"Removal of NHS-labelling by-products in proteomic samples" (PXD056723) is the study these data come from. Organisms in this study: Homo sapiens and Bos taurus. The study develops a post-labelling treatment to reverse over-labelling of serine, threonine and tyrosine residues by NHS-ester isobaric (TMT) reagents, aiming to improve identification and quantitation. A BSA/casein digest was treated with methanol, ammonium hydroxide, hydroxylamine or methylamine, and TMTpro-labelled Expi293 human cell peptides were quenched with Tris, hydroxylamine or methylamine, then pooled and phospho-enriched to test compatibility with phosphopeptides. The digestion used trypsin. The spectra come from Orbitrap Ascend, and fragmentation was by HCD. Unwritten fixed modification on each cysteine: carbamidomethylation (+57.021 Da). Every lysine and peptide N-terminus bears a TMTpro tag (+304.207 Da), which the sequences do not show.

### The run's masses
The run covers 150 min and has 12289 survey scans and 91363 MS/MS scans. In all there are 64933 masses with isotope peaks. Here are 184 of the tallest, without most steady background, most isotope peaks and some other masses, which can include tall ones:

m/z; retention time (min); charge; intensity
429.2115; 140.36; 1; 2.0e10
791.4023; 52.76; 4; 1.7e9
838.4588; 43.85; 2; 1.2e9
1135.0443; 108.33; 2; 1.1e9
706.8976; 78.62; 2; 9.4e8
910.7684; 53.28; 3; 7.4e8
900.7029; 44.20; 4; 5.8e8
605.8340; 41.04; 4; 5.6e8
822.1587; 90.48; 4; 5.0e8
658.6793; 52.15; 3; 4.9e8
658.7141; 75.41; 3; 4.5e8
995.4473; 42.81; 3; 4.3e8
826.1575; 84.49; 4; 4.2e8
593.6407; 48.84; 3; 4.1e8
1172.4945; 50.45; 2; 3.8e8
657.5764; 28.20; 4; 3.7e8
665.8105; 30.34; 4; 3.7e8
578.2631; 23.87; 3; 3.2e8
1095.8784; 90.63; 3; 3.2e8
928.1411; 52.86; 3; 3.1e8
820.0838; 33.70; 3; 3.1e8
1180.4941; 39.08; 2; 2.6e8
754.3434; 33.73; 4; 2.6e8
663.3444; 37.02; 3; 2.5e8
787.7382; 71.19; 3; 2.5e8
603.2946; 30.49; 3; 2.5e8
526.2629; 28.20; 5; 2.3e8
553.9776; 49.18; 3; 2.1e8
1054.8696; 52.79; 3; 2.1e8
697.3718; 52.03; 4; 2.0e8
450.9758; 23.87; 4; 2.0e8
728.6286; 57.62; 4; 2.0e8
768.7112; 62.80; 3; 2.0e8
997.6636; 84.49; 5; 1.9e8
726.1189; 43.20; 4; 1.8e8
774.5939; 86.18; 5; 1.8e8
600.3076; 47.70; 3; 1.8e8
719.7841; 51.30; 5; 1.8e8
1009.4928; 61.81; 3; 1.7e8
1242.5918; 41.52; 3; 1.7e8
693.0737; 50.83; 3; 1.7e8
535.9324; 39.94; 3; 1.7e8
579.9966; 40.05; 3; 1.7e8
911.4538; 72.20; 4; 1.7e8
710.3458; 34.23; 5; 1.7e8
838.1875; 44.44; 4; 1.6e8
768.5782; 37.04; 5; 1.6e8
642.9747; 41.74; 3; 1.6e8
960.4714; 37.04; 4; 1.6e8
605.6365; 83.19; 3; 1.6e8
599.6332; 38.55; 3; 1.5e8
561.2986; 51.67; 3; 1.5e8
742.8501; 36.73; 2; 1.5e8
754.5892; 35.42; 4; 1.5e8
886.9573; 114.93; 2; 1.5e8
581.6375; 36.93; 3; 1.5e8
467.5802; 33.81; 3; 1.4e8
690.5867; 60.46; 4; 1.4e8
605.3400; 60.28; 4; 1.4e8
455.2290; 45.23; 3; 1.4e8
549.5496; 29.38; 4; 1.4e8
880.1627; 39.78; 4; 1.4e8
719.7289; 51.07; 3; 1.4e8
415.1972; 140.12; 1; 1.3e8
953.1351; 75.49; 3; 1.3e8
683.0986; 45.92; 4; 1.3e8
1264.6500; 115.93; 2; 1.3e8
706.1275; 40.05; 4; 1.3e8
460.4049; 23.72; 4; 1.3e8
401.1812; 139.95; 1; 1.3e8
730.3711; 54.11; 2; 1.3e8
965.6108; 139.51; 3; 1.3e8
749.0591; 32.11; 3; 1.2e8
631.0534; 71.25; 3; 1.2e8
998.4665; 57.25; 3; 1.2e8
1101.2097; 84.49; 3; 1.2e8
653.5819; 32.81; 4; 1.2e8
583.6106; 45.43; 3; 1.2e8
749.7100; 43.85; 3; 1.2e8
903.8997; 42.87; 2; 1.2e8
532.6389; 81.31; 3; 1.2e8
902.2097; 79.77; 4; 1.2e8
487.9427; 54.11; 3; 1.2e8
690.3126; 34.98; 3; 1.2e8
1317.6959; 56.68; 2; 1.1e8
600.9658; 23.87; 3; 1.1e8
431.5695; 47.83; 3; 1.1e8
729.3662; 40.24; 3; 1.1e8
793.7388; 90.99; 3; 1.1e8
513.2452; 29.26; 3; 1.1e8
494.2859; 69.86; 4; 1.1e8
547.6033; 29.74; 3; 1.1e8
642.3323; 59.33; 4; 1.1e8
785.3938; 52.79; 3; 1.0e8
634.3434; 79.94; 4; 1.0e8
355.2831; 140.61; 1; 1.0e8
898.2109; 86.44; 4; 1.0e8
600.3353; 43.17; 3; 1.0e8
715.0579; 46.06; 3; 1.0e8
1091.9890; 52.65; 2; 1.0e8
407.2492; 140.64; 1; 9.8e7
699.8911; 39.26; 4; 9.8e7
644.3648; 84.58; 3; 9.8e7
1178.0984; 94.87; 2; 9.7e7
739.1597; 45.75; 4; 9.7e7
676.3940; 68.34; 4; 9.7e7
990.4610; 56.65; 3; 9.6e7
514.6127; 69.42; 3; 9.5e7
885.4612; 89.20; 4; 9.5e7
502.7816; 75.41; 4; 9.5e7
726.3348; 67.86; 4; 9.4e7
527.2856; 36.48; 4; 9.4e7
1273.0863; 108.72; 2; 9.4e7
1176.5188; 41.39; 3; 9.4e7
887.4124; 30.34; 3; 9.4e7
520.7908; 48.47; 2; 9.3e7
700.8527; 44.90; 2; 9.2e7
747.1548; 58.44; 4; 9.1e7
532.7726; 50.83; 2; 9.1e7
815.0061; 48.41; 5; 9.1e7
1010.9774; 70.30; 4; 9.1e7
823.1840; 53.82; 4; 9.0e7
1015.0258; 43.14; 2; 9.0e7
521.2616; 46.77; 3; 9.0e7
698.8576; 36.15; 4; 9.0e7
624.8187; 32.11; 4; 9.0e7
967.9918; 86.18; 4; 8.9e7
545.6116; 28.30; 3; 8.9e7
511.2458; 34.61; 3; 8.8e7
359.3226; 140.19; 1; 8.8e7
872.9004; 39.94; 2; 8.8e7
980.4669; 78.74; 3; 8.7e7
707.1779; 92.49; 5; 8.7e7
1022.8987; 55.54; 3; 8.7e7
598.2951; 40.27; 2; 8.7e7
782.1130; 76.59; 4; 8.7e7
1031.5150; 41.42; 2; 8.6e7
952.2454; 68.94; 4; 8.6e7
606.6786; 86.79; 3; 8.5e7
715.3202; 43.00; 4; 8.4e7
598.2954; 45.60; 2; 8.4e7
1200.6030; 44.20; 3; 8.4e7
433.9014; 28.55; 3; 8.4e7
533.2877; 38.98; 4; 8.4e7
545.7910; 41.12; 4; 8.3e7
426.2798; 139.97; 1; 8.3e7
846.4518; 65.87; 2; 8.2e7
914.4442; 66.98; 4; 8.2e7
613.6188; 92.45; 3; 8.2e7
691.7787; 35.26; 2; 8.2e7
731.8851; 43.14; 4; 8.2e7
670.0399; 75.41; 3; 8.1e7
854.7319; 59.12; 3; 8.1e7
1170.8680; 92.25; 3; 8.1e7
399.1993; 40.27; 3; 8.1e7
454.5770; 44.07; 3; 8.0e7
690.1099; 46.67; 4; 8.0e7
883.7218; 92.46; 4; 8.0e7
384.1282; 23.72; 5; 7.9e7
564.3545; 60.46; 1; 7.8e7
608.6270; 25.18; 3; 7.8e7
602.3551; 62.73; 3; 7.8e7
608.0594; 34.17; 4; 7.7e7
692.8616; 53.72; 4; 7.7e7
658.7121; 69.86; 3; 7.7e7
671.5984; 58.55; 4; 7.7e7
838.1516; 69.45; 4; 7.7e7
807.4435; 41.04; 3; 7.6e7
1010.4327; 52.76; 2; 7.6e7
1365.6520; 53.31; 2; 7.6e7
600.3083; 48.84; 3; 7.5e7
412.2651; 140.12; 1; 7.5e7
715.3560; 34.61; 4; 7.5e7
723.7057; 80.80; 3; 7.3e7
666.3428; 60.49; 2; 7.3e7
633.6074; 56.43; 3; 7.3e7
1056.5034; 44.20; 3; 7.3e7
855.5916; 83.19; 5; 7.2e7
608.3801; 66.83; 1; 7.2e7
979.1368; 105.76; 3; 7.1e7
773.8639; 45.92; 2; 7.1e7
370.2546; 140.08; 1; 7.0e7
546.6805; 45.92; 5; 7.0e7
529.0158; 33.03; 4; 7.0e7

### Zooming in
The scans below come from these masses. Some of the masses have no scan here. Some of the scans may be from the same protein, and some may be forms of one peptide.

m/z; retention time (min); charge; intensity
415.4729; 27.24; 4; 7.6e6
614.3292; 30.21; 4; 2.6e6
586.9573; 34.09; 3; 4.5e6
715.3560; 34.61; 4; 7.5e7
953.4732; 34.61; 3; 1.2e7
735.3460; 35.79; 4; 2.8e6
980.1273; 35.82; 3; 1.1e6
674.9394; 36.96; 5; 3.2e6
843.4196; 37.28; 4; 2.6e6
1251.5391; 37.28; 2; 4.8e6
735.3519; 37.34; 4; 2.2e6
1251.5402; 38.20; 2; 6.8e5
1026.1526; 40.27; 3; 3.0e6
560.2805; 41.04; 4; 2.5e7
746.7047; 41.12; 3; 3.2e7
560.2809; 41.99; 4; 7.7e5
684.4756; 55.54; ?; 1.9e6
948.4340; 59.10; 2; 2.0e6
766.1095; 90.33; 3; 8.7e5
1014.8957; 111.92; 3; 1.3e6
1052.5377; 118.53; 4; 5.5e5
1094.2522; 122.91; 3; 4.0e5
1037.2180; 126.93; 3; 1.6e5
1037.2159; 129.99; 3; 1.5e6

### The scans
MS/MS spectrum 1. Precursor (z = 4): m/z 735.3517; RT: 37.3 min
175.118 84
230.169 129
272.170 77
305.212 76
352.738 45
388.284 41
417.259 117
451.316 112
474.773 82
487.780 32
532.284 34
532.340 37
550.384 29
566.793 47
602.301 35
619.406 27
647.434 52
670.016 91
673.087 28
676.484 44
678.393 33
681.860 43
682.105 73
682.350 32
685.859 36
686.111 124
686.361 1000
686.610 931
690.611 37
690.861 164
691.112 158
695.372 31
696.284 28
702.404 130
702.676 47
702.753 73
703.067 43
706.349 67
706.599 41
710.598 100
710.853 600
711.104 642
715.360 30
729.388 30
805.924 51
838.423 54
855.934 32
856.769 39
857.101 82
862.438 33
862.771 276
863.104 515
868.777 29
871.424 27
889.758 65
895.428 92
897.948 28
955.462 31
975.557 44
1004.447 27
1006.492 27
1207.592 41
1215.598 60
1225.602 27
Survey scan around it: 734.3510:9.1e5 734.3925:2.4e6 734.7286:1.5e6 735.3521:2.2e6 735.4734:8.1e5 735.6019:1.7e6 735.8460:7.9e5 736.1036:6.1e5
Match: SS(+79.97)SISEEKGDS(+79.97)DDEKPR
Estimated confidence: 0.35
Alternative assignments: S(+79.97)SSISEEKGDS(+79.97)DDEKPR (confidence 0.25); SSS(+79.97)ISEEKGDS(+79.97)DDEKPR (confidence 0.25); SSSIS(+79.97)EEKGDS(+79.97)DDEKPR (confidence 0.10)
The site of the modification is ambiguous.
Protein: Apoptotic chromatin condensation inducer in the nucleus (ACIN1, Q9UKV3)
Peaks accounted for, taking the likeliest candidate:
175.118 → y1
272.170 → y2
305.212 → tag ion
352.738 → y3 2+
417.259 → y4 2+
474.773 → y5 2+
532.284 → y6 2+
566.793 → y7-H3PO4 2+
710.853 → prec-H3PO4 4+
711.104 → prec-H3PO4 4+ 13C
805.924 → b10-H3PO4 2+
1004.447 → b13-H3PO4 2+
1006.492 → b7-H3PO4

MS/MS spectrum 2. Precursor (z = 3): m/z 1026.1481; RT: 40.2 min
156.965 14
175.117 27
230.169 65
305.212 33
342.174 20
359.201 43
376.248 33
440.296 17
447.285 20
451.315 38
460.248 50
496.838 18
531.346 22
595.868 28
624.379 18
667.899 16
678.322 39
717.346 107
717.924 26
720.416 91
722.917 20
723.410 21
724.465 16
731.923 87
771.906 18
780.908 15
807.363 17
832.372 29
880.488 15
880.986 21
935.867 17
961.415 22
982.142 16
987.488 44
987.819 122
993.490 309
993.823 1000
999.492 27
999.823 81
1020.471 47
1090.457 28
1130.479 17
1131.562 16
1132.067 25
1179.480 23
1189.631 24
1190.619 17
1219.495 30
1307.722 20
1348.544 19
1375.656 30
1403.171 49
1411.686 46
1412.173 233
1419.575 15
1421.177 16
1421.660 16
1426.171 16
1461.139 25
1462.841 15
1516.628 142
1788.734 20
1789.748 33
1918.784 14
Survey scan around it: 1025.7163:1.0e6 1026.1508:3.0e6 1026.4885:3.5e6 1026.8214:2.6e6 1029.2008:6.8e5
Match: AAKLS(+79.97)EGSQPAEEEEDQETPSR
Estimated confidence: 0.99
Protein: Apoptotic chromatin condensation inducer in the nucleus (ACIN1, Q9UKV3)
Peaks accounted for:
175.117 → y1
305.212 → tag ion
342.174 → y3-NH3
359.201 → y3
376.248 → b1
440.296 → b3 2+
447.285 → b2
460.248 → y4
496.838 → b4 2+
531.346 → b5-H3PO4 2+
595.868 → b6-H3PO4 2+
624.379 → b7-H3PO4 2+
667.899 → b8-H3PO4 2+
717.346 → y6
731.923 → b9-H3PO4 2+
771.906 → b9-H2O 2+
780.908 → b9 2+
832.372 → y7
880.488 → b12-H3PO4 2+
880.986 → b12-H3PO4 2+ 13C
961.415 → y8
993.490 → prec-H3PO4 3+
993.823 → prec-H3PO4 3+ 13C
1020.471 → prec-NH3 3+
1090.457 → y9
1131.562 → b16-H3PO4 2+
1132.067 → b16-H3PO4 2+ 13C
1219.495 → y10
1348.544 → y11
1419.575 → y12
1462.841 → b9-H3PO4
1516.628 → y13
1788.734 → y16
1789.748 → y16 13C

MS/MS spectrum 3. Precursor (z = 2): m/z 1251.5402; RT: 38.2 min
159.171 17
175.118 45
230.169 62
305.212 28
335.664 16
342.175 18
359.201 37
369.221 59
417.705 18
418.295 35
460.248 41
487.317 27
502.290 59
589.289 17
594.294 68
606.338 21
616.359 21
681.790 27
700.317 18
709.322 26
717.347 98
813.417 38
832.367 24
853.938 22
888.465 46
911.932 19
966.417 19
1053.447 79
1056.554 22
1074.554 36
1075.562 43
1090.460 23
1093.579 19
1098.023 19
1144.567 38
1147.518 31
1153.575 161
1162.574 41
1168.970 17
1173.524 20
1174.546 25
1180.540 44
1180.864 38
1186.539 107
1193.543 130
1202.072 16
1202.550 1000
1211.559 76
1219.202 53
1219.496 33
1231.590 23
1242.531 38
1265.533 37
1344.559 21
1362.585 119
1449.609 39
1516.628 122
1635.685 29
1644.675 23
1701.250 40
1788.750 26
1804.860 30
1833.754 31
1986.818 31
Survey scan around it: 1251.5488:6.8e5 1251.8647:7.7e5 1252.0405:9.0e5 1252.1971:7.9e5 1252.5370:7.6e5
Against scan 2, the neutral mass is about 574.36 Da lighter. Shared peaks include scan 2's y3, y4, y6, y7, y9, y10, y13 and y16.
Match: LS(+79.97)EGSQPAEEEEDQETPSR
Estimated confidence: 0.90
Alternative assignments: LSEGS(+79.97)QPAEEEEDQETPSR (confidence 0.05)
The site of the modification is ambiguous.
Protein: Apoptotic chromatin condensation inducer in the nucleus (ACIN1, Q9UKV3)
Peaks accounted for, taking the likeliest candidate:
175.118 → y1
305.212 → tag ion
342.175 → y3-NH3
359.201 → y3
418.295 → b1
460.248 → y4
487.317 → b2-H3PO4
589.289 → y5
616.359 → b3-H3PO4
700.317 → y6-NH3
717.347 → y6
832.367 → y7
888.465 → b6-H3PO4
1056.554 → b8-H3PO4
1090.460 → y9
1202.550 → prec-H3PO4 2+
1219.496 → y10
1242.531 → prec-H2O 2+
1516.628 → y13
1644.675 → y14
1788.750 → y16

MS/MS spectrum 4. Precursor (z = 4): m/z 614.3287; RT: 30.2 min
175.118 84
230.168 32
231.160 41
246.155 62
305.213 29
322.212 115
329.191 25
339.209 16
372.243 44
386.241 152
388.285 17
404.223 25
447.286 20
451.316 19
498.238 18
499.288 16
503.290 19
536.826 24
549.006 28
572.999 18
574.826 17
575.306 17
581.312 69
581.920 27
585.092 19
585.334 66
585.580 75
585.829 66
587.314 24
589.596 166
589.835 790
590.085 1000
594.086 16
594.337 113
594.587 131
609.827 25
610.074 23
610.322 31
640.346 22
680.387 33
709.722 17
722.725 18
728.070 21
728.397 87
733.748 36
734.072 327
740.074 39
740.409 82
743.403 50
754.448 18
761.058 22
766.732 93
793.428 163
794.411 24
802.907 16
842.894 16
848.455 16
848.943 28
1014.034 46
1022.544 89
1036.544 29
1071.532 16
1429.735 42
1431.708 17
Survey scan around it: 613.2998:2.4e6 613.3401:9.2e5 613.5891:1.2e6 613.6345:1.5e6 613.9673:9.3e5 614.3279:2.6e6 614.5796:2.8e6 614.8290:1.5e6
Match: RLS(+79.97)QPESAEKHVTQR
Estimated confidence: 0.99
Protein: Apoptotic chromatin condensation inducer in the nucleus (ACIN1, Q9UKV3)
Peaks accounted for:
175.118 → y1
231.160 → b1 2+
305.213 → tag ion
322.212 → b3-H3PO4 2+
386.241 → b4-H3PO4 2+
404.223 → y3
499.288 → b6-H3PO4 2+
503.290 → y4
536.826 → y6 2+
589.835 → prec-H3PO4 4+
590.085 → prec-H3PO4 4+ 13C
609.827 → prec-H2O 4+
610.074 → prec-NH3 4+
610.322 → prec-NH3 4+ 13C
640.346 → y5
680.387 → y9 2+
793.428 → y11 2+
848.455 → y12-H2O 2+
848.943 → y12-NH3 2+

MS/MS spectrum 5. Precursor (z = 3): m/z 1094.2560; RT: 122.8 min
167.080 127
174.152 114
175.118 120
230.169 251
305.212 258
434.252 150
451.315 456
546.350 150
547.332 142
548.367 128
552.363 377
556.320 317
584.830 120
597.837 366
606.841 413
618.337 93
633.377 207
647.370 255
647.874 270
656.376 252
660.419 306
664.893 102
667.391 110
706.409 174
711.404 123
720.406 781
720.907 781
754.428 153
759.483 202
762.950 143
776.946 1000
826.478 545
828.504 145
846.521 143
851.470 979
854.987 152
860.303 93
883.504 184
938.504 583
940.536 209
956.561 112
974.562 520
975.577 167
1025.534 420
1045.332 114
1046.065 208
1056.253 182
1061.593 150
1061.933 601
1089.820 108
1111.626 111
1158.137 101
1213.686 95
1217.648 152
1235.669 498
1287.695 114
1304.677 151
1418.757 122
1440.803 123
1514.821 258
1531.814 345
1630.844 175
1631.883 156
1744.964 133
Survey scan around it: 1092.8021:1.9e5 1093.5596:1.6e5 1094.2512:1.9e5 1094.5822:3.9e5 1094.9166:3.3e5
Match: ELLVSQHTVQLVGGLS(+79.97)PLSSPSDTK
Estimated confidence: 0.99
Protein: Apoptotic chromatin condensation inducer in the nucleus (ACIN1, Q9UKV3)
Peaks accounted for:
305.212 → tag ion
434.252 → b1
451.315 → y1
547.332 → b2
552.363 → y2
556.320 → b7 2+
597.837 → b8-H2O 2+
606.841 → b8 2+
618.337 → y9 2+
647.370 → b9-H2O 2+
647.874 → b9-H2O 2+ 13C
656.376 → b9 2+
660.419 → b3
667.391 → y3
711.404 → b10-H2O 2+
720.406 → b10 2+
720.907 → b10 2+ 13C
754.428 → y4
759.483 → b4
776.946 → b11 2+
826.478 → b12 2+
828.504 → b5-H2O
846.521 → b5
851.470 → y5
854.987 → b13 2+
883.504 → b14 2+
938.504 → y6
956.561 → b6-H2O
974.562 → b16-H3PO4 2+
1025.534 → y7
1061.593 → prec-H3PO4 3+
1111.626 → b7
1217.648 → y9-H2O
1235.669 → y9
1304.677 → y10-H3PO4
1531.814 → y13-H3PO4

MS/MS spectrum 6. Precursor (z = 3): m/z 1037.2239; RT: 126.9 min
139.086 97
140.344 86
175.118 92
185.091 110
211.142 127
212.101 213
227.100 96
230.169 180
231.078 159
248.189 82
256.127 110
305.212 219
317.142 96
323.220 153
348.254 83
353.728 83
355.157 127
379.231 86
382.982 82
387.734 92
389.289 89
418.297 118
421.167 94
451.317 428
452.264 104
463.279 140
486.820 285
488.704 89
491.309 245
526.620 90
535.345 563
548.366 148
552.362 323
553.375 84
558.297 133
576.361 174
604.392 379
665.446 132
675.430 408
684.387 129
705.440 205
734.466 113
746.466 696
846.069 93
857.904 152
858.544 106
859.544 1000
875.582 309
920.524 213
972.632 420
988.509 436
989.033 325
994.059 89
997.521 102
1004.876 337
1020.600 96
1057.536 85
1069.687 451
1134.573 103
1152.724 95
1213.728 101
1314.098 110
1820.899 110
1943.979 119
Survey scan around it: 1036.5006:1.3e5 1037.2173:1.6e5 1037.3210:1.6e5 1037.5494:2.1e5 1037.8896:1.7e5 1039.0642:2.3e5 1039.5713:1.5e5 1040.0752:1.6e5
Match: ASLVALPEQT(+79.97)ASEEETPPPLLTK
Estimated confidence: 0.65
Alternative assignments: ASLVALPEQTASEEET(+79.97)PPPLLTK (confidence 0.25); ASLVALPEQTAS(+79.97)EEETPPPLLTK (confidence 0.10)
The site of the modification is ambiguous.
Protein: Apoptotic chromatin condensation inducer in the nucleus (ACIN1, Q9UKV3)
Peaks accounted for, taking the likeliest candidate:
211.142 → internal-LP
227.100 → internal-PE
305.212 → tag ion
348.254 → a1
355.157 → internal-PEQ
451.317 → y1
463.279 → b2
486.820 → y6 2+
535.345 → y7 2+
548.366 → a3
552.362 → y2
576.361 → b3
665.446 → y3
675.430 → b4
746.466 → b5
858.544 → y5-NH3
859.544 → b6
875.582 → y5
972.632 → y6
1069.687 → y7
1152.724 → y8-H2O

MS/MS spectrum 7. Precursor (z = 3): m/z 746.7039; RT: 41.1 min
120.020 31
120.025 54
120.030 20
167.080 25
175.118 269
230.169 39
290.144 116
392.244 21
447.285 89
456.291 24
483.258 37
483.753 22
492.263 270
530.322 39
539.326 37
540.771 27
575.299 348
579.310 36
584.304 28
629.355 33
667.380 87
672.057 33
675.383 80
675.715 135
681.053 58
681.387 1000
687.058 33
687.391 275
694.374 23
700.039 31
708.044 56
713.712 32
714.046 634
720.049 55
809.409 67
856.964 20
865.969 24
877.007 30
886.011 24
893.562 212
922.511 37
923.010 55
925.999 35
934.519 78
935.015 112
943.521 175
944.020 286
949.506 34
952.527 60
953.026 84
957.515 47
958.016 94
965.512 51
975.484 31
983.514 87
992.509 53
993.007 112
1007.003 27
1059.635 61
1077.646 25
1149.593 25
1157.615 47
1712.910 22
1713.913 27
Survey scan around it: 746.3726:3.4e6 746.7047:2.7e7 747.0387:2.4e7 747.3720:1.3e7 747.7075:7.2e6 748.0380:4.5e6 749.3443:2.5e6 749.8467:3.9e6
Match: SKS(+79.97)PS(+79.97)PPRLTEDR
Estimated confidence: 0.65
Alternative assignments: SKS(+79.97)PSPPRLT(+79.97)EDR (confidence 0.25)
The site of the modification is ambiguous.
Protein: Apoptotic chromatin condensation inducer in the nucleus (ACIN1, Q9UKV3)
Peaks accounted for, taking the likeliest candidate:
175.118 → y1
290.144 → y2
392.244 → b1
447.285 → b3-H3PO4 2+
483.258 → y8-H2O 2+
483.753 → y8-NH3 2+
492.263 → y8 2+
575.299 → y10-H3PO4 2+
579.310 → b5-H3PO4 2+
714.046 → prec-H3PO4 3+
893.562 → b3-H3PO4
925.999 → b11-H3PO4 2+
965.512 → y8-H2O
983.514 → y8
1149.593 → y10-H3PO4
1157.615 → b5-H3PO4

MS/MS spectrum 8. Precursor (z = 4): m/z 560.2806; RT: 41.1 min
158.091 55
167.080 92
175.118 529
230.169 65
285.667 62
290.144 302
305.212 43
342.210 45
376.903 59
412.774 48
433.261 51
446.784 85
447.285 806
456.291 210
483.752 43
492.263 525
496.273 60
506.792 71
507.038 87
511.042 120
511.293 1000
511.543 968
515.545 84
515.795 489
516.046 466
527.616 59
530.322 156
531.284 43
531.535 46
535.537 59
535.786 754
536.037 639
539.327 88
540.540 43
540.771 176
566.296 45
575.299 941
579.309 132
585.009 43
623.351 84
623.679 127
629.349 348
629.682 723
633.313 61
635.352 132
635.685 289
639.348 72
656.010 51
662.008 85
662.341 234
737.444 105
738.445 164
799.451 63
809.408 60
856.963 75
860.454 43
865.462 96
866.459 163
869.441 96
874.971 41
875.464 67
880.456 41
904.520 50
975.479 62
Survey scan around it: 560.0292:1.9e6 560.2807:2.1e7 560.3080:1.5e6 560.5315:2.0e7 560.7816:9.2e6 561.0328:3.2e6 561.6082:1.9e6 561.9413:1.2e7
Match: SKS(+79.97)PS(+79.97)PPRLTEDR
Estimated confidence: 0.95
Protein: Apoptotic chromatin condensation inducer in the nucleus (ACIN1, Q9UKV3)
Peaks accounted for:
158.091 → y1-NH3
175.118 → y1
290.144 → y2
305.212 → tag ion
412.774 → b2 2+
447.285 → b3-H3PO4 2+
483.752 → y8-NH3 2+
492.263 → y8 2+
496.273 → b3 2+
535.786 → prec-H3PO4 4+
536.037 → prec-H3PO4 4+ 13C
575.299 → y10-H3PO4 2+
579.309 → b5-H3PO4 2+
633.313 → y5
869.441 → y7-NH3

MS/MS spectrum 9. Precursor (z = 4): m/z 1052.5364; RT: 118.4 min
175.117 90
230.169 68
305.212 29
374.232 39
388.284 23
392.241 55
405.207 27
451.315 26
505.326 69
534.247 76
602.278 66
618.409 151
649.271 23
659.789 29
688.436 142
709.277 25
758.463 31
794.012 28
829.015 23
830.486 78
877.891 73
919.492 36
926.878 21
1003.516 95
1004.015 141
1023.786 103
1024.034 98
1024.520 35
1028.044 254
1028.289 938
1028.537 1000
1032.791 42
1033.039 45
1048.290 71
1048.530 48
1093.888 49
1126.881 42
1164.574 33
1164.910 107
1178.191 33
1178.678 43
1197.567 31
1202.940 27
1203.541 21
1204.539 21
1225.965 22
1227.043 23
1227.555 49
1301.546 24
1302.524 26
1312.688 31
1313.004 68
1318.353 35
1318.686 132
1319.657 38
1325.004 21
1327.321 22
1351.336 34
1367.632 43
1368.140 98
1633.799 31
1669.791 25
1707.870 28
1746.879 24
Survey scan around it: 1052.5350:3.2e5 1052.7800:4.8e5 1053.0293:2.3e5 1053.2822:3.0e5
Match: SLIPDIKPLAGQEAVVDLHADDS(+79.97)RISEDETER
Estimated confidence: 0.50
Alternative assignments: SLIPDIKPLAGQEAVVDLHADDSRIS(+79.97)EDETER (confidence 0.40)
The site of the modification is ambiguous.
Protein: Apoptotic chromatin condensation inducer in the nucleus (ACIN1, Q9UKV3)
Peaks accounted for, taking the likeliest candidate:
175.117 → y1
305.212 → tag ion
392.241 → b1
405.207 → y3
505.326 → b2
534.247 → y4
602.278 → y10-H3PO4 2+
618.409 → b3
649.271 → y5
659.789 → y11-H3PO4 2+
688.436 → b7 2+
758.463 → internal-PDIK
829.015 → b10 2+
830.486 → b5
877.891 → y15-H3PO4 2+
926.878 → y15 2+
1028.044 → prec-H3PO4 4+
1028.289 → prec-H3PO4 4+ 13C
1028.537 → prec-H3PO4 4+ 13C2
1178.191 → b17 2+
1203.541 → y10-H3PO4
1204.539 → y10-H3PO4 13C
1227.043 → y22-H3PO4 2+
1227.555 → y22-H3PO4 2+ 13C
1367.632 → y25-H3PO4 2+
1368.140 → y25-H3PO4 2+ 13C

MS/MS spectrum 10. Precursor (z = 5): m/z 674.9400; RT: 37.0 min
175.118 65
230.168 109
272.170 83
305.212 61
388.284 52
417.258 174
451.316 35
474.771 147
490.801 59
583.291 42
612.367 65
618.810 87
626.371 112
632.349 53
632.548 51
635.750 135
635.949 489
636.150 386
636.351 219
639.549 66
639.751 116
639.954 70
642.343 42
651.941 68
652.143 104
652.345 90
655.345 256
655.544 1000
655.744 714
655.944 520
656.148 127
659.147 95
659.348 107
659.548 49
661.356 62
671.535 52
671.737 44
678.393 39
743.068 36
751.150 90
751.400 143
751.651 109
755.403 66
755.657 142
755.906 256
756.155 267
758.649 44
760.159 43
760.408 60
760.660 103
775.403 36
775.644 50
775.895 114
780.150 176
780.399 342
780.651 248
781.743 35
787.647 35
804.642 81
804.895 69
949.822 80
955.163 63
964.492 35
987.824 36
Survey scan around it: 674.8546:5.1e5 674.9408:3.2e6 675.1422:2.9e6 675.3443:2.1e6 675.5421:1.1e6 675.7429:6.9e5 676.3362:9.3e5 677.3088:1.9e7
Match: KSSS(+79.97)ISEEKGDS(+79.97)DDEKPR
Estimated confidence: 0.20
Alternative assignments: KS(+79.97)SSISEEKGDS(+79.97)DDEKPR (confidence 0.15); KSS(+79.97)SISEEKGDS(+79.97)DDEKPR (confidence 0.15); KSSS(+79.97)IS(+79.97)EEKGDSDDEKPR (confidence 0.10)
The site of the modification is ambiguous.
Protein: Apoptotic chromatin condensation inducer in the nucleus (ACIN1, Q9UKV3), if the peptide is right
Peaks accounted for, taking the likeliest candidate:
175.118 → y1
272.170 → y2
305.212 → tag ion
417.258 → y4 2+
474.771 → y5 2+
490.801 → b4-H3PO4 2+
655.345 → prec-H3PO4 5+
671.535 → prec-NH3 5+
671.737 → prec-NH3 5+ 13C

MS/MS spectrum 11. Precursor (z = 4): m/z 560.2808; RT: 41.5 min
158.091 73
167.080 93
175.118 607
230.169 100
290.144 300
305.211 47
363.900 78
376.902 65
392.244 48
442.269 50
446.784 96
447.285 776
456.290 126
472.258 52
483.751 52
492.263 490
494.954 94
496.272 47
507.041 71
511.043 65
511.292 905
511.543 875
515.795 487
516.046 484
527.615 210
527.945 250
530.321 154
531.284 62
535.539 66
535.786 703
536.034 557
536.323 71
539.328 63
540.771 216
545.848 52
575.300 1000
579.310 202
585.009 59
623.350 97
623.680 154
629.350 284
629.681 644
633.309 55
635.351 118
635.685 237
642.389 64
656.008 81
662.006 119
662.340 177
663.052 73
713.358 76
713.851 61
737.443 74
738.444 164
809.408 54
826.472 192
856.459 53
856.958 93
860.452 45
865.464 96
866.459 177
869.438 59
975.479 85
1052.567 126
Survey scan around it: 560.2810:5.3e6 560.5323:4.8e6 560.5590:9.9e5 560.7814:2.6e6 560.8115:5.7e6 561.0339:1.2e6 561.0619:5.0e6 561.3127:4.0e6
Same precursor as scan 8 and at about the same time. Shared peaks include that scan's b3 2+, y1, y2, y5 and y8 2+.
Match: SKS(+79.97)PS(+79.97)PPRLTEDR
Estimated confidence: 0.98
Protein: Apoptotic chromatin condensation inducer in the nucleus (ACIN1, Q9UKV3)
Peaks accounted for:
158.091 → y1-NH3
175.118 → y1
290.144 → y2
305.211 → tag ion
392.244 → b1
447.285 → b3-H3PO4 2+
483.751 → y8-NH3 2+
492.263 → y8 2+
496.272 → b3 2+
535.786 → prec-H3PO4 4+
536.034 → prec-H3PO4 4+ 13C
575.300 → y10-H3PO4 2+
579.310 → b5-H3PO4 2+
633.309 → y5
869.438 → y7-NH3

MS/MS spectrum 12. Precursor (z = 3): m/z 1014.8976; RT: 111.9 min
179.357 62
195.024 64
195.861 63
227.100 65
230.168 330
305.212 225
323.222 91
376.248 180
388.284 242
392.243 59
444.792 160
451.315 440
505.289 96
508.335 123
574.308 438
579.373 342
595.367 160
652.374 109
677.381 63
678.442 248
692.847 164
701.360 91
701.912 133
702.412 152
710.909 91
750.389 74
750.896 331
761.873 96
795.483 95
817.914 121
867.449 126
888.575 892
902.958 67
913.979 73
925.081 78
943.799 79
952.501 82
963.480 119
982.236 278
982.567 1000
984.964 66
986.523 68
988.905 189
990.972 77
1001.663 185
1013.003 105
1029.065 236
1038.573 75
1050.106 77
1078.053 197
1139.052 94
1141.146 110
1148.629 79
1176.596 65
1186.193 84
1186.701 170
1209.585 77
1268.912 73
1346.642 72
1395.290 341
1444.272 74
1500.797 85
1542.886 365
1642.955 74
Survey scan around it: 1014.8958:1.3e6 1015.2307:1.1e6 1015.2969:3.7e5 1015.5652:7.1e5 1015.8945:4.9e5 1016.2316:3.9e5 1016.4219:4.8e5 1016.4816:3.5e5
Match: AES(+79.97)PAEKVPEESVLPLVQK
Estimated confidence: 0.99
Protein: Apoptotic chromatin condensation inducer in the nucleus (ACIN1, Q9UKV3)
Peaks accounted for:
227.100 → internal-PE
305.212 → tag ion
376.248 → b1
444.792 → y5 2+
451.315 → y1
505.289 → b2
574.308 → b3-H3PO4
579.373 → y2
652.374 → b7-H3PO4 2+
678.442 → y3
692.847 → b7-NH3 2+
701.360 → b7 2+
701.912 → b8-H3PO4 2+
702.412 → b8-H3PO4 2+ 13C
750.896 → b8 2+
888.575 → y5
982.236 → prec-H3PO4 3+
1001.663 → y6
1013.003 → b13-NH3 2+
1029.065 → b14-H3PO4 2+
1078.053 → b14 2+
1186.193 → y16 2+
1186.701 → y16 2+ 13C
1542.886 → y11

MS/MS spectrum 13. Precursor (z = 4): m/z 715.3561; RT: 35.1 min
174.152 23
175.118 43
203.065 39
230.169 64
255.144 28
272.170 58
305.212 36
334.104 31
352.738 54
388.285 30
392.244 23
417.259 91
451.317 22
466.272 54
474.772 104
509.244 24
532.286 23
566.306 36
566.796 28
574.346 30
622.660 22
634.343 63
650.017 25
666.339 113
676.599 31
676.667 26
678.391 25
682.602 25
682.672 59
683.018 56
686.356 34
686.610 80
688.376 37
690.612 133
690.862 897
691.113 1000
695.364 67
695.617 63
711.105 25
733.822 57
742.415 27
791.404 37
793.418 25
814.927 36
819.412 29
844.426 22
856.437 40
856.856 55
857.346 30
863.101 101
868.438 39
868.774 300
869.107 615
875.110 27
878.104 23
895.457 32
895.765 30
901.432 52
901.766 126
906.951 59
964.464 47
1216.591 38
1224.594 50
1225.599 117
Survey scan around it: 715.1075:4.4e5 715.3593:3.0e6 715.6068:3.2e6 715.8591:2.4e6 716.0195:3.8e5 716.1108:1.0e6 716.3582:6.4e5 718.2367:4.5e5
Match: SSSISEEKGDS(+79.97)DDEKPR
Estimated confidence: 0.99
Protein: Apoptotic chromatin condensation inducer in the nucleus (ACIN1, Q9UKV3)
Peaks accounted for:
175.118 → y1
255.144 → y2-NH3
272.170 → y2
305.212 → tag ion
352.738 → y3 2+
392.244 → b1
417.259 → y4 2+
474.772 → y5 2+
532.286 → y6 2+
566.306 → b3
566.796 → y7-H3PO4 2+
690.862 → prec-H3PO4 4+
691.113 → prec-H3PO4 4+ 13C
711.105 → prec-NH3 4+
814.927 → b10 2+
895.457 → b6
906.951 → b12-H3PO4 2+
964.464 → b13-H3PO4 2+

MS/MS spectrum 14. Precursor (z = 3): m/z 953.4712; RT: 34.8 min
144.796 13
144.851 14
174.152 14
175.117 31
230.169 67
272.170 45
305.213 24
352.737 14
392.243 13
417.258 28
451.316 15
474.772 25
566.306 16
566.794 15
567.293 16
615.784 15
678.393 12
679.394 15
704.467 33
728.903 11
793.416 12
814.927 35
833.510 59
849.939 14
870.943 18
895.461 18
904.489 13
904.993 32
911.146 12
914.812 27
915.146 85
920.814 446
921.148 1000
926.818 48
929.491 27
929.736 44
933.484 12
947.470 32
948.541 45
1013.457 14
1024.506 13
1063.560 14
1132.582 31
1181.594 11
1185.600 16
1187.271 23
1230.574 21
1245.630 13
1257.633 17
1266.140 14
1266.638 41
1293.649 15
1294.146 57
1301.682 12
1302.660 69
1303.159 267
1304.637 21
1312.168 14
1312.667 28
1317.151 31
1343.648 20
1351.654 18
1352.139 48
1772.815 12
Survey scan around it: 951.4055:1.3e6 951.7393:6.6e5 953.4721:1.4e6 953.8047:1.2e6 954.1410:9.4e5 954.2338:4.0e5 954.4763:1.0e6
Same neutral mass as scan 13, at another charge and at about the same time. The peaks in common include that scan's b3, b6, b10 2+, y1, y2, y3 2+, y4 2+ and y5 2+.
Match: SSSISEEKGDS(+79.97)DDEKPR
Estimated confidence: 0.99
Protein: Apoptotic chromatin condensation inducer in the nucleus (ACIN1, Q9UKV3)
Peaks accounted for:
175.117 → y1
272.170 → y2
305.213 → tag ion
352.737 → y3 2+
392.243 → b1
417.258 → y4 2+
474.772 → y5 2+
566.306 → b3
566.794 → y7-H3PO4 2+
567.293 → y7-H3PO4 2+ 13C
615.784 → y7 2+
679.394 → b4
704.467 → y3
728.903 → b8 2+
814.927 → b10 2+
833.510 → y4
895.461 → b6
920.814 → prec-H3PO4 3+
921.148 → prec-H3PO4 3+ 13C
933.484 → y11-H3PO4 2+
947.470 → prec-H2O 3+
948.541 → y5
1013.457 → b13 2+
1024.506 → b7
1063.560 → y6
1132.582 → y7-H3PO4
1230.574 → y7
1293.649 → b16-H3PO4 2+
1304.637 → y9-H3PO4

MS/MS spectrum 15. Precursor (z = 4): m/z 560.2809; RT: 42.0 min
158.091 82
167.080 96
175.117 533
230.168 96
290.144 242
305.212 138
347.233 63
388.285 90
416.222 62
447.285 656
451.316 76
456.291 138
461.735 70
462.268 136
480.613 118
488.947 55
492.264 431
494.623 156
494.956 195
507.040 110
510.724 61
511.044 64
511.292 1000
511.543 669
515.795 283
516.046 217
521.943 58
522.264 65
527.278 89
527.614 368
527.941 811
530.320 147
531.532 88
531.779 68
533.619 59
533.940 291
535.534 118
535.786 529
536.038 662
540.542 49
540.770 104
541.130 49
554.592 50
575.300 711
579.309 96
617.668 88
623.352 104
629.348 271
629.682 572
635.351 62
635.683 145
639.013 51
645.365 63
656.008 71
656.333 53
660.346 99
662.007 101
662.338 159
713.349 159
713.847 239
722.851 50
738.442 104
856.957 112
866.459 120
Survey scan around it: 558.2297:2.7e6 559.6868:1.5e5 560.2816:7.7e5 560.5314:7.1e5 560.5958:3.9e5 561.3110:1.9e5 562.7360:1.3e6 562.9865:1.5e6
Same precursor as scan 11 and at about the same time. Shared peaks include scan 11's y1, y2 and y8 2+.
Match: SKS(+79.97)PS(+79.97)PPRLTEDR
Estimated confidence: 0.80
Alternative assignments: S(+79.97)KSPS(+79.97)PPRLTEDR (confidence 0.05)
The site of the modification is ambiguous.
Protein: Apoptotic chromatin condensation inducer in the nucleus (ACIN1, Q9UKV3)
Peaks accounted for, taking the likeliest candidate:
158.091 → y1-NH3
175.117 → y1
290.144 → y2
305.212 → tag ion
447.285 → b3-H3PO4 2+
492.264 → y8 2+
535.786 → prec-H3PO4 4+
536.038 → prec-H3PO4 4+ 13C
575.300 → y10-H3PO4 2+
579.309 → b5-H3PO4 2+

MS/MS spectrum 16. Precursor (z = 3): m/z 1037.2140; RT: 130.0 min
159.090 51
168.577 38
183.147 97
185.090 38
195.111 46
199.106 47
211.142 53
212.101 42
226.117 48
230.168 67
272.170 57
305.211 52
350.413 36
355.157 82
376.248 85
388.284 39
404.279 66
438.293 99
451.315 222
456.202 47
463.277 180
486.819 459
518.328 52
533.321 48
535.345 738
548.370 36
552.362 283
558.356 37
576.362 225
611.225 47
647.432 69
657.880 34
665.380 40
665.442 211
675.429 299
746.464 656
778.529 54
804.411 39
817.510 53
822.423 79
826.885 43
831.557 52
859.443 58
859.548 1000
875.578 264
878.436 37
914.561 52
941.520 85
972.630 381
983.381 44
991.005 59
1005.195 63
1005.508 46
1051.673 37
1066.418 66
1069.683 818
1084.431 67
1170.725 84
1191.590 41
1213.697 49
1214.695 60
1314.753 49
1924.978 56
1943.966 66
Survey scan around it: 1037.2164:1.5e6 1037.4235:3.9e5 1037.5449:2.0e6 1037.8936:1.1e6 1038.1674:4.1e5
Match: ASLVALPEQTAS(+79.97)EEETPPPLLTK
Estimated confidence: 0.95
Alternative assignments: ASLVALPEQTASEEET(+79.97)PPPLLTK (confidence 0.05)
The site of the modification is ambiguous.
Protein: Apoptotic chromatin condensation inducer in the nucleus (ACIN1, Q9UKV3)
Peaks accounted for, taking the likeliest candidate:
183.147 → internal-LP-CO
195.111 → internal-PP
199.106 → internal-TP
211.142 → internal-LP
305.211 → tag ion
355.157 → internal-PEQ
376.248 → b1
438.293 → y5 2+
451.315 → y1
456.202 → internal-PEQT
463.277 → b2
486.819 → y6 2+
518.328 → internal-PPPLL
535.345 → y7 2+
548.370 → a3
552.362 → y2
558.356 → b3-H2O
576.362 → b3
647.432 → y3-H2O
665.442 → y3
675.429 → b4
746.464 → b5
778.529 → y4
831.557 → a6
859.548 → b6
875.578 → y5
972.630 → y6
1051.673 → y7-H2O
1069.683 → y7
1170.725 → y8
1213.697 → b9
1214.695 → b9 13C
1314.753 → b10

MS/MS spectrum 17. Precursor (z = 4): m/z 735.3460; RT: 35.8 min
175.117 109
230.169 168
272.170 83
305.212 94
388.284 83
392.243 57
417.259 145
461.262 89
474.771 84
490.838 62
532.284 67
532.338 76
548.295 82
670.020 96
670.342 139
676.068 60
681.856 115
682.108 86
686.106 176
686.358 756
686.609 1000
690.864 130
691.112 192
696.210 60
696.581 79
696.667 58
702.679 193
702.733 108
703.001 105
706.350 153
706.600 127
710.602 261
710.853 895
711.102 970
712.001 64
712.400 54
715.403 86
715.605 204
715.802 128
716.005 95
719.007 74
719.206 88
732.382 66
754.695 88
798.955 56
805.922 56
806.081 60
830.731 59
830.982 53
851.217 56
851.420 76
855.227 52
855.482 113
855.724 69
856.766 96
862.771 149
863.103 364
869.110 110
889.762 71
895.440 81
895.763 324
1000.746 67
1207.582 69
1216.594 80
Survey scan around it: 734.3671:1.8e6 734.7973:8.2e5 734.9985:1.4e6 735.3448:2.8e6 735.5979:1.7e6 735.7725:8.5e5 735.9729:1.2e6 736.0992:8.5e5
Relative to scan 13, the neutral mass is about 79.96 Da heavier. The peaks in common include scan 13's b1, y1, y2, y4 2+, y5 2+ and y6 2+.
Match: SS(+79.97)SISEEKGDS(+79.97)DDEKPR
Estimated confidence: 0.50
Alternative assignments: SSS(+79.97)ISEEKGDS(+79.97)DDEKPR (confidence 0.15); SS(+79.97)SIS(+79.97)EEKGDSDDEKPR (confidence 0.15); SSSIS(+79.97)EEKGDS(+79.97)DDEKPR (confidence 0.10)
The site of the modification is ambiguous.
Protein: Apoptotic chromatin condensation inducer in the nucleus (ACIN1, Q9UKV3)
Peaks accounted for, taking the likeliest candidate:
175.117 → y1
272.170 → y2
305.212 → tag ion
392.243 → b1
417.259 → y4 2+
461.262 → b2-H3PO4
474.771 → y5 2+
532.284 → y6 2+
548.295 → b3-H3PO4
710.853 → prec-H3PO4 4+
711.102 → prec-H3PO4 4+ 13C
805.922 → b10-H3PO4 2+

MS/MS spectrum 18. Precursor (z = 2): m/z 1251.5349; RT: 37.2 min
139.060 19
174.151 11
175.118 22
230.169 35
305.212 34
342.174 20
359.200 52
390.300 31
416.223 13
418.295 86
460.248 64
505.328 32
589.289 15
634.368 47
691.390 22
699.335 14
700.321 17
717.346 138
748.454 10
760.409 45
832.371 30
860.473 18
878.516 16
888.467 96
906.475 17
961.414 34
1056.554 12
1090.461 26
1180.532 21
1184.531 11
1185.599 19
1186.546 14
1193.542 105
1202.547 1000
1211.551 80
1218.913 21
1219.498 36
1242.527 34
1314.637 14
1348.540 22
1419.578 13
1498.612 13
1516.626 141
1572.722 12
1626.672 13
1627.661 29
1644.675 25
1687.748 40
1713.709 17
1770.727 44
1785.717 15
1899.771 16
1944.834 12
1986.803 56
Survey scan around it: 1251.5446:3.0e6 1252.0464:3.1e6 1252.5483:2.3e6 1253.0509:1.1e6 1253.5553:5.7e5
The same precursor as scan 3. A modification may sit on another residue here, which would move the fragments between the two sites. Shared peaks include that scan's y4, y5, y6, y7, y9, y10, y13 and y14.
Match: LSEGS(+79.97)QPAEEEEDQETPSR
Estimated confidence: 0.99
Protein: Apoptotic chromatin condensation inducer in the nucleus (ACIN1, Q9UKV3)
Peaks accounted for:
175.118 → y1
305.212 → tag ion
342.174 → y3-NH3
359.200 → y3
390.300 → a1
418.295 → b1
460.248 → y4
505.328 → b2
589.289 → y5
634.368 → b3
691.390 → b4
699.335 → y6-H2O
700.321 → y6-NH3
717.346 → y6
760.409 → b5-H3PO4
832.371 → y7
888.467 → b6-H3PO4
961.414 → y8
1056.554 → b8-H3PO4
1090.461 → y9
1185.599 → b9-H3PO4
1202.547 → prec-H3PO4 2+
1219.498 → y10
1242.527 → prec-H2O 2+
1314.637 → b10-H3PO4
1348.540 → y11
1419.578 → y12
1498.612 → y13-H2O
1516.626 → y13
1572.722 → b12-H3PO4
1626.672 → y14-H2O
1627.661 → y14-NH3
1644.675 → y14
1687.748 → b13-H3PO4
1713.709 → y15-H3PO4
1770.727 → y16-H3PO4
1785.717 → b13
1899.771 → y17-H3PO4
1944.834 → b15-H3PO4
1986.803 → y18-H3PO4

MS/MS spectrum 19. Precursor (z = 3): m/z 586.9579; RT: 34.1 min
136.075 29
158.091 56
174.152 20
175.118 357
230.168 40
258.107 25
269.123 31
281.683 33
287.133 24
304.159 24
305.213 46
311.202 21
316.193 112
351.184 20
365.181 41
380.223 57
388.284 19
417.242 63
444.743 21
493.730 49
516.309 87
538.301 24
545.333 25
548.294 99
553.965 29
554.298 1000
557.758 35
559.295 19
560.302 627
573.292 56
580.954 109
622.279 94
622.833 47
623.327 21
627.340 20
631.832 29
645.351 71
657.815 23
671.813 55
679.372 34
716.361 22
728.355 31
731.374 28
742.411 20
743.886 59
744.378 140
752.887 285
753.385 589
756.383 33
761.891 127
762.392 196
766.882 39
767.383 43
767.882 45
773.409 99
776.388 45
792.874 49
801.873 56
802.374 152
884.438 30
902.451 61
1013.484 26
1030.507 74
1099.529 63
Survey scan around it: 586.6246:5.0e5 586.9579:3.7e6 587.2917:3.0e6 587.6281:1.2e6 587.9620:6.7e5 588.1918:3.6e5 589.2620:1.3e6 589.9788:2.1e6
Match: TRS(+79.97)QEQEVLER
Estimated confidence: 0.99
Protein: Apoptotic chromatin condensation inducer in the nucleus (ACIN1, Q9UKV3)
Peaks accounted for:
158.091 → y1-NH3
175.118 → y1
258.107 → internal-QE
281.683 → b2 2+
287.133 → y2-NH3
304.159 → y2
305.213 → tag ion
316.193 → b3-H3PO4 2+
365.181 → b3 2+
380.223 → b4-H3PO4 2+
417.242 → y3
444.743 → b5-H3PO4 2+
493.730 → b5 2+
516.309 → y4
545.333 → b2-NH3
554.298 → prec-H3PO4 3+
557.758 → b6 2+
573.292 → b7-H3PO4 2+
580.954 → prec-H2O 3+
622.279 → b7 2+
627.340 → y5-H2O
645.351 → y5
671.813 → b8 2+
679.372 → b9-H3PO4 2+
728.355 → b9 2+
743.886 → b10-H3PO4 2+
756.383 → y6-NH3
773.409 → y6
792.874 → b10 2+
884.438 → y7-H2O
902.451 → y7
1013.484 → y8-NH3
1030.507 → y8
1099.529 → y9-H3PO4

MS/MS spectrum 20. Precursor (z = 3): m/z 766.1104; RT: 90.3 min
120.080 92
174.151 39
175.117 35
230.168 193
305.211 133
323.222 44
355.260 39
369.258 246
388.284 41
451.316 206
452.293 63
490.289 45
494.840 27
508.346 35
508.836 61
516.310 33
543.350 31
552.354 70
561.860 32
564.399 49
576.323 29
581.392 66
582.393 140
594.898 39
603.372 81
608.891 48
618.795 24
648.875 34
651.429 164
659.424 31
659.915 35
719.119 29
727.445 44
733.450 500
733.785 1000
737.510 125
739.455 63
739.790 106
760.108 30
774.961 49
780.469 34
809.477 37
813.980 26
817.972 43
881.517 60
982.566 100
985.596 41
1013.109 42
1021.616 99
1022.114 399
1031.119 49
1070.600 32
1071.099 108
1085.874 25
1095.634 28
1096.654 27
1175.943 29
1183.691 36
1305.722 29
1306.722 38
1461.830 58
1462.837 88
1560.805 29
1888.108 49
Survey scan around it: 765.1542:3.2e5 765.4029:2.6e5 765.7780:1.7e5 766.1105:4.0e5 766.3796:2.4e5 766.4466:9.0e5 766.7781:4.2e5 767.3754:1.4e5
Match: KPS(+79.97)ISITTESLK
Estimated confidence: 0.99
Protein: Apoptotic chromatin condensation inducer in the nucleus (ACIN1, Q9UKV3)
Peaks accounted for:
305.211 → tag ion
369.258 → b1 2+
451.316 → y1
452.293 → b3-H3PO4 2+
508.836 → b4-H3PO4 2+
552.354 → b5-H3PO4 2+
564.399 → y2
608.891 → b6-H3PO4 2+
648.875 → b6-H2O 2+
651.429 → y3
733.450 → prec-H3PO4 3+
733.785 → prec-H3PO4 3+ 13C
737.510 → b1
760.108 → prec-H2O 3+
780.469 → y4
817.972 → b10-H3PO4 2+
881.517 → y5
982.566 → y6
1461.830 → y11-H3PO4
1462.837 → y11-H3PO4 13C

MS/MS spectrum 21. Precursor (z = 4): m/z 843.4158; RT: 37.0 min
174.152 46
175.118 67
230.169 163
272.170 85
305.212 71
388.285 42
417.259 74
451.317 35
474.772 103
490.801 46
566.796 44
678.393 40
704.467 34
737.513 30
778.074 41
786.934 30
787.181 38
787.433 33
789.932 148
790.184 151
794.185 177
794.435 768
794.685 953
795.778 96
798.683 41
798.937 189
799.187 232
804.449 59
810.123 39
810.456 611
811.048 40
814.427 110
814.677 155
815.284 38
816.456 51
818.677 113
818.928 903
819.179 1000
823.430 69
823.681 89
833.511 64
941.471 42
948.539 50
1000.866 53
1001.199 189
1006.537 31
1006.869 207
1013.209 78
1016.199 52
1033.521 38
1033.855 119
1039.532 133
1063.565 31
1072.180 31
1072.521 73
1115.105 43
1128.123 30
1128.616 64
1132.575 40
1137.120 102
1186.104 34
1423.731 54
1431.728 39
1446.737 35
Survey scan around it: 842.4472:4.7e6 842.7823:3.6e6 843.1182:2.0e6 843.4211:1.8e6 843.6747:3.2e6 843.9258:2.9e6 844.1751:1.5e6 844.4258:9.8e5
Match: KS(+79.97)SSISEEKGDS(+79.97)DDEKPR
Estimated confidence: 0.35
Alternative assignments: KSSS(+79.97)ISEEKGDS(+79.97)DDEKPR (confidence 0.30); KSS(+79.97)SISEEKGDS(+79.97)DDEKPR (confidence 0.25)
The site of the modification is ambiguous.
Protein: Apoptotic chromatin condensation inducer in the nucleus (ACIN1, Q9UKV3)
Peaks accounted for, taking the likeliest candidate:
175.118 → y1
272.170 → y2
305.212 → tag ion
417.259 → y4 2+
474.772 → y5 2+
490.801 → b4-H3PO4 2+
566.796 → y7-H3PO4 2+
704.467 → y3
737.513 → b1
818.928 → prec-H3PO4 4+
819.179 → prec-H3PO4 4+ 13C
833.511 → y4
948.539 → y5
1063.565 → y6
1132.575 → y7-H3PO4

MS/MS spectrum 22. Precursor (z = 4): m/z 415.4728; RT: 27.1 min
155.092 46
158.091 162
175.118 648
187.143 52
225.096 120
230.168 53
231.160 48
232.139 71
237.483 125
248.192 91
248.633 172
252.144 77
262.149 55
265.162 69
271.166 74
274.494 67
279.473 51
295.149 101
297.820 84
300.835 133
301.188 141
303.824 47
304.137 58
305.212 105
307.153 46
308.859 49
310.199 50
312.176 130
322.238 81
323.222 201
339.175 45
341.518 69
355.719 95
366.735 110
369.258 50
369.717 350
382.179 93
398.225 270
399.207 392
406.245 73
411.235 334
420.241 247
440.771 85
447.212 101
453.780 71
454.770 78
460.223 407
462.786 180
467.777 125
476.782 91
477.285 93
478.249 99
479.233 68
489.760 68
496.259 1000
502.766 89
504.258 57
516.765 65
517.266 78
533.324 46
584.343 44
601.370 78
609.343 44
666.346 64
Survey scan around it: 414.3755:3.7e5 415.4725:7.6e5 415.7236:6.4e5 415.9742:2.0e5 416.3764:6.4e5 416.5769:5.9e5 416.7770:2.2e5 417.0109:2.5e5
Match: RAS(+79.97)HTLLPSHR
Estimated confidence: 0.98
Protein: Apoptotic chromatin condensation inducer in the nucleus (ACIN1, Q9UKV3)
Peaks accounted for:
158.091 → y1-NH3
175.118 → y1
225.096 → internal-SH
231.160 → b1 2+
248.633 → y4 2+
279.473 → b4 3+
295.149 → y2-NH3
301.188 → b3-H3PO4 2+
305.212 → tag ion
312.176 → y2
369.717 → b4-H3PO4 2+
382.179 → y3-NH3
399.207 → y3
420.241 → b5-H3PO4 2+
460.223 → b5-H2O 2+
476.782 → b6-H3PO4 2+
477.285 → b6-H3PO4 2+ 13C
478.249 → y4-H2O
479.233 → y4-NH3
496.259 → y4
516.765 → b6-H2O 2+
517.266 → b6-H2O 2+ 13C
533.324 → b7-H3PO4 2+
601.370 → b3-H3PO4
609.343 → y5

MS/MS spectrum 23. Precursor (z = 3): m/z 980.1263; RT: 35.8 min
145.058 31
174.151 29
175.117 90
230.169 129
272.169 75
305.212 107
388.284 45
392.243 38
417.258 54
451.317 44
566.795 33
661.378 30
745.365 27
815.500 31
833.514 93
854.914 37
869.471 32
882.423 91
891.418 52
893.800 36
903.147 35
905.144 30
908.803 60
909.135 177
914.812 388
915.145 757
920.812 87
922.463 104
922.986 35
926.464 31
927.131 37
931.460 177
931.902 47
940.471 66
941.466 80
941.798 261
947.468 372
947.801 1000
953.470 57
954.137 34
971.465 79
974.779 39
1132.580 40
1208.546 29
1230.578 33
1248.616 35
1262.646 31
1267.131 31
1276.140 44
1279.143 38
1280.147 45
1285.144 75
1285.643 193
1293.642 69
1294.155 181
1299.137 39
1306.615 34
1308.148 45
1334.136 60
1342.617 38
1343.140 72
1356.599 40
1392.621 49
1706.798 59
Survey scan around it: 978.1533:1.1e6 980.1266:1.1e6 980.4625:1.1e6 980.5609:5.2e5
Match: SS(+79.97)SISEEKGDS(+79.97)DDEKPR
Estimated confidence: 0.45
Alternative assignments: SSS(+79.97)ISEEKGDS(+79.97)DDEKPR (confidence 0.25); SSSIS(+79.97)EEKGDS(+79.97)DDEKPR (confidence 0.15)
The site of the modification is ambiguous.
Protein: Apoptotic chromatin condensation inducer in the nucleus (ACIN1, Q9UKV3)
Peaks accounted for, taking the likeliest candidate:
175.117 → y1
272.169 → y2
305.212 → tag ion
392.243 → b1
417.258 → y4 2+
566.795 → y7-H3PO4 2+
661.378 → b4-H3PO4
815.500 → y4-H2O
833.514 → y4
854.914 → b10 2+
947.468 → prec-H3PO4 3+
947.801 → prec-H3PO4 3+ 13C
1132.580 → y7-H3PO4
1230.578 → y7

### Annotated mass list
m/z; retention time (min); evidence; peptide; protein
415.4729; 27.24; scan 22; RAS(+79.97)HTLLPSHR; ACIN1
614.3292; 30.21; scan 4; RLS(+79.97)QPESAEKHVTQR; ACIN1
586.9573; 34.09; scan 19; TRS(+79.97)QEQEVLER; ACIN1
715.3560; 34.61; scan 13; SSSISEEKGDS(+79.97)DDEKPR; ACIN1
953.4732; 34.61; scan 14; SSSISEEKGDS(+79.97)DDEKPR; ACIN1
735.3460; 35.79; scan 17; SS(+79.97)SISEEKGDS(+79.97)DDEKPR (site uncertain); ACIN1
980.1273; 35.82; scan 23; SS(+79.97)SISEEKGDS(+79.97)DDEKPR (site uncertain); ACIN1
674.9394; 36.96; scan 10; KSSS(+79.97)ISEEKGDS(+79.97)DDEKPR (only a guess); ACIN1, if the peptide is right
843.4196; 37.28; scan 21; KS(+79.97)SSISEEKGDS(+79.97)DDEKPR (site uncertain); ACIN1
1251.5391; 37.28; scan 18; LSEGS(+79.97)QPAEEEEDQETPSR; ACIN1
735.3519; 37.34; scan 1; SS(+79.97)SISEEKGDS(+79.97)DDEKPR (site uncertain); ACIN1
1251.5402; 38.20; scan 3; LS(+79.97)EGSQPAEEEEDQETPSR (site uncertain); ACIN1
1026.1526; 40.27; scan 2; AAKLS(+79.97)EGSQPAEEEEDQETPSR; ACIN1
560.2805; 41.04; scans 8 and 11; SKS(+79.97)PS(+79.97)PPRLTEDR; ACIN1
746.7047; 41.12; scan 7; SKS(+79.97)PS(+79.97)PPRLTEDR (site uncertain); ACIN1
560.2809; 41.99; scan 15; SKS(+79.97)PS(+79.97)PPRLTEDR (site uncertain); ACIN1
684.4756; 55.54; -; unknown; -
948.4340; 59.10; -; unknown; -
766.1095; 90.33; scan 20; KPS(+79.97)ISITTESLK; ACIN1
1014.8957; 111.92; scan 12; AES(+79.97)PAEKVPEESVLPLVQK; ACIN1
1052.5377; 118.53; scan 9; SLIPDIKPLAGQEAVVDLHADDS(+79.97)RISEDETER (site uncertain); ACIN1
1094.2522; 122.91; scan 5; ELLVSQHTVQLVGGLS(+79.97)PLSSPSDTK; ACIN1
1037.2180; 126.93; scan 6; ASLVALPEQT(+79.97)ASEEETPPPLLTK (site uncertain); ACIN1
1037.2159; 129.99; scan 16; ASLVALPEQTAS(+79.97)EEETPPPLLTK (site uncertain); ACIN1

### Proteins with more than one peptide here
- Scans 1, 2, 3, 4, 5, 6, 7, 8, 9, 11, 12, 13, 14, 15, 16, 17, 18, 19, 20, 21, 22 and 23: 13 peptides of Apoptotic chromatin condensation inducer in the nucleus (ACIN1, Q9UKV3). These scans cover residues 205-222, 236-257, 326-336, 384-396, 399-421, 463-506, 559-569, 708-722 and 861-904 of its 1341 residues. Scan 10 may belong here too.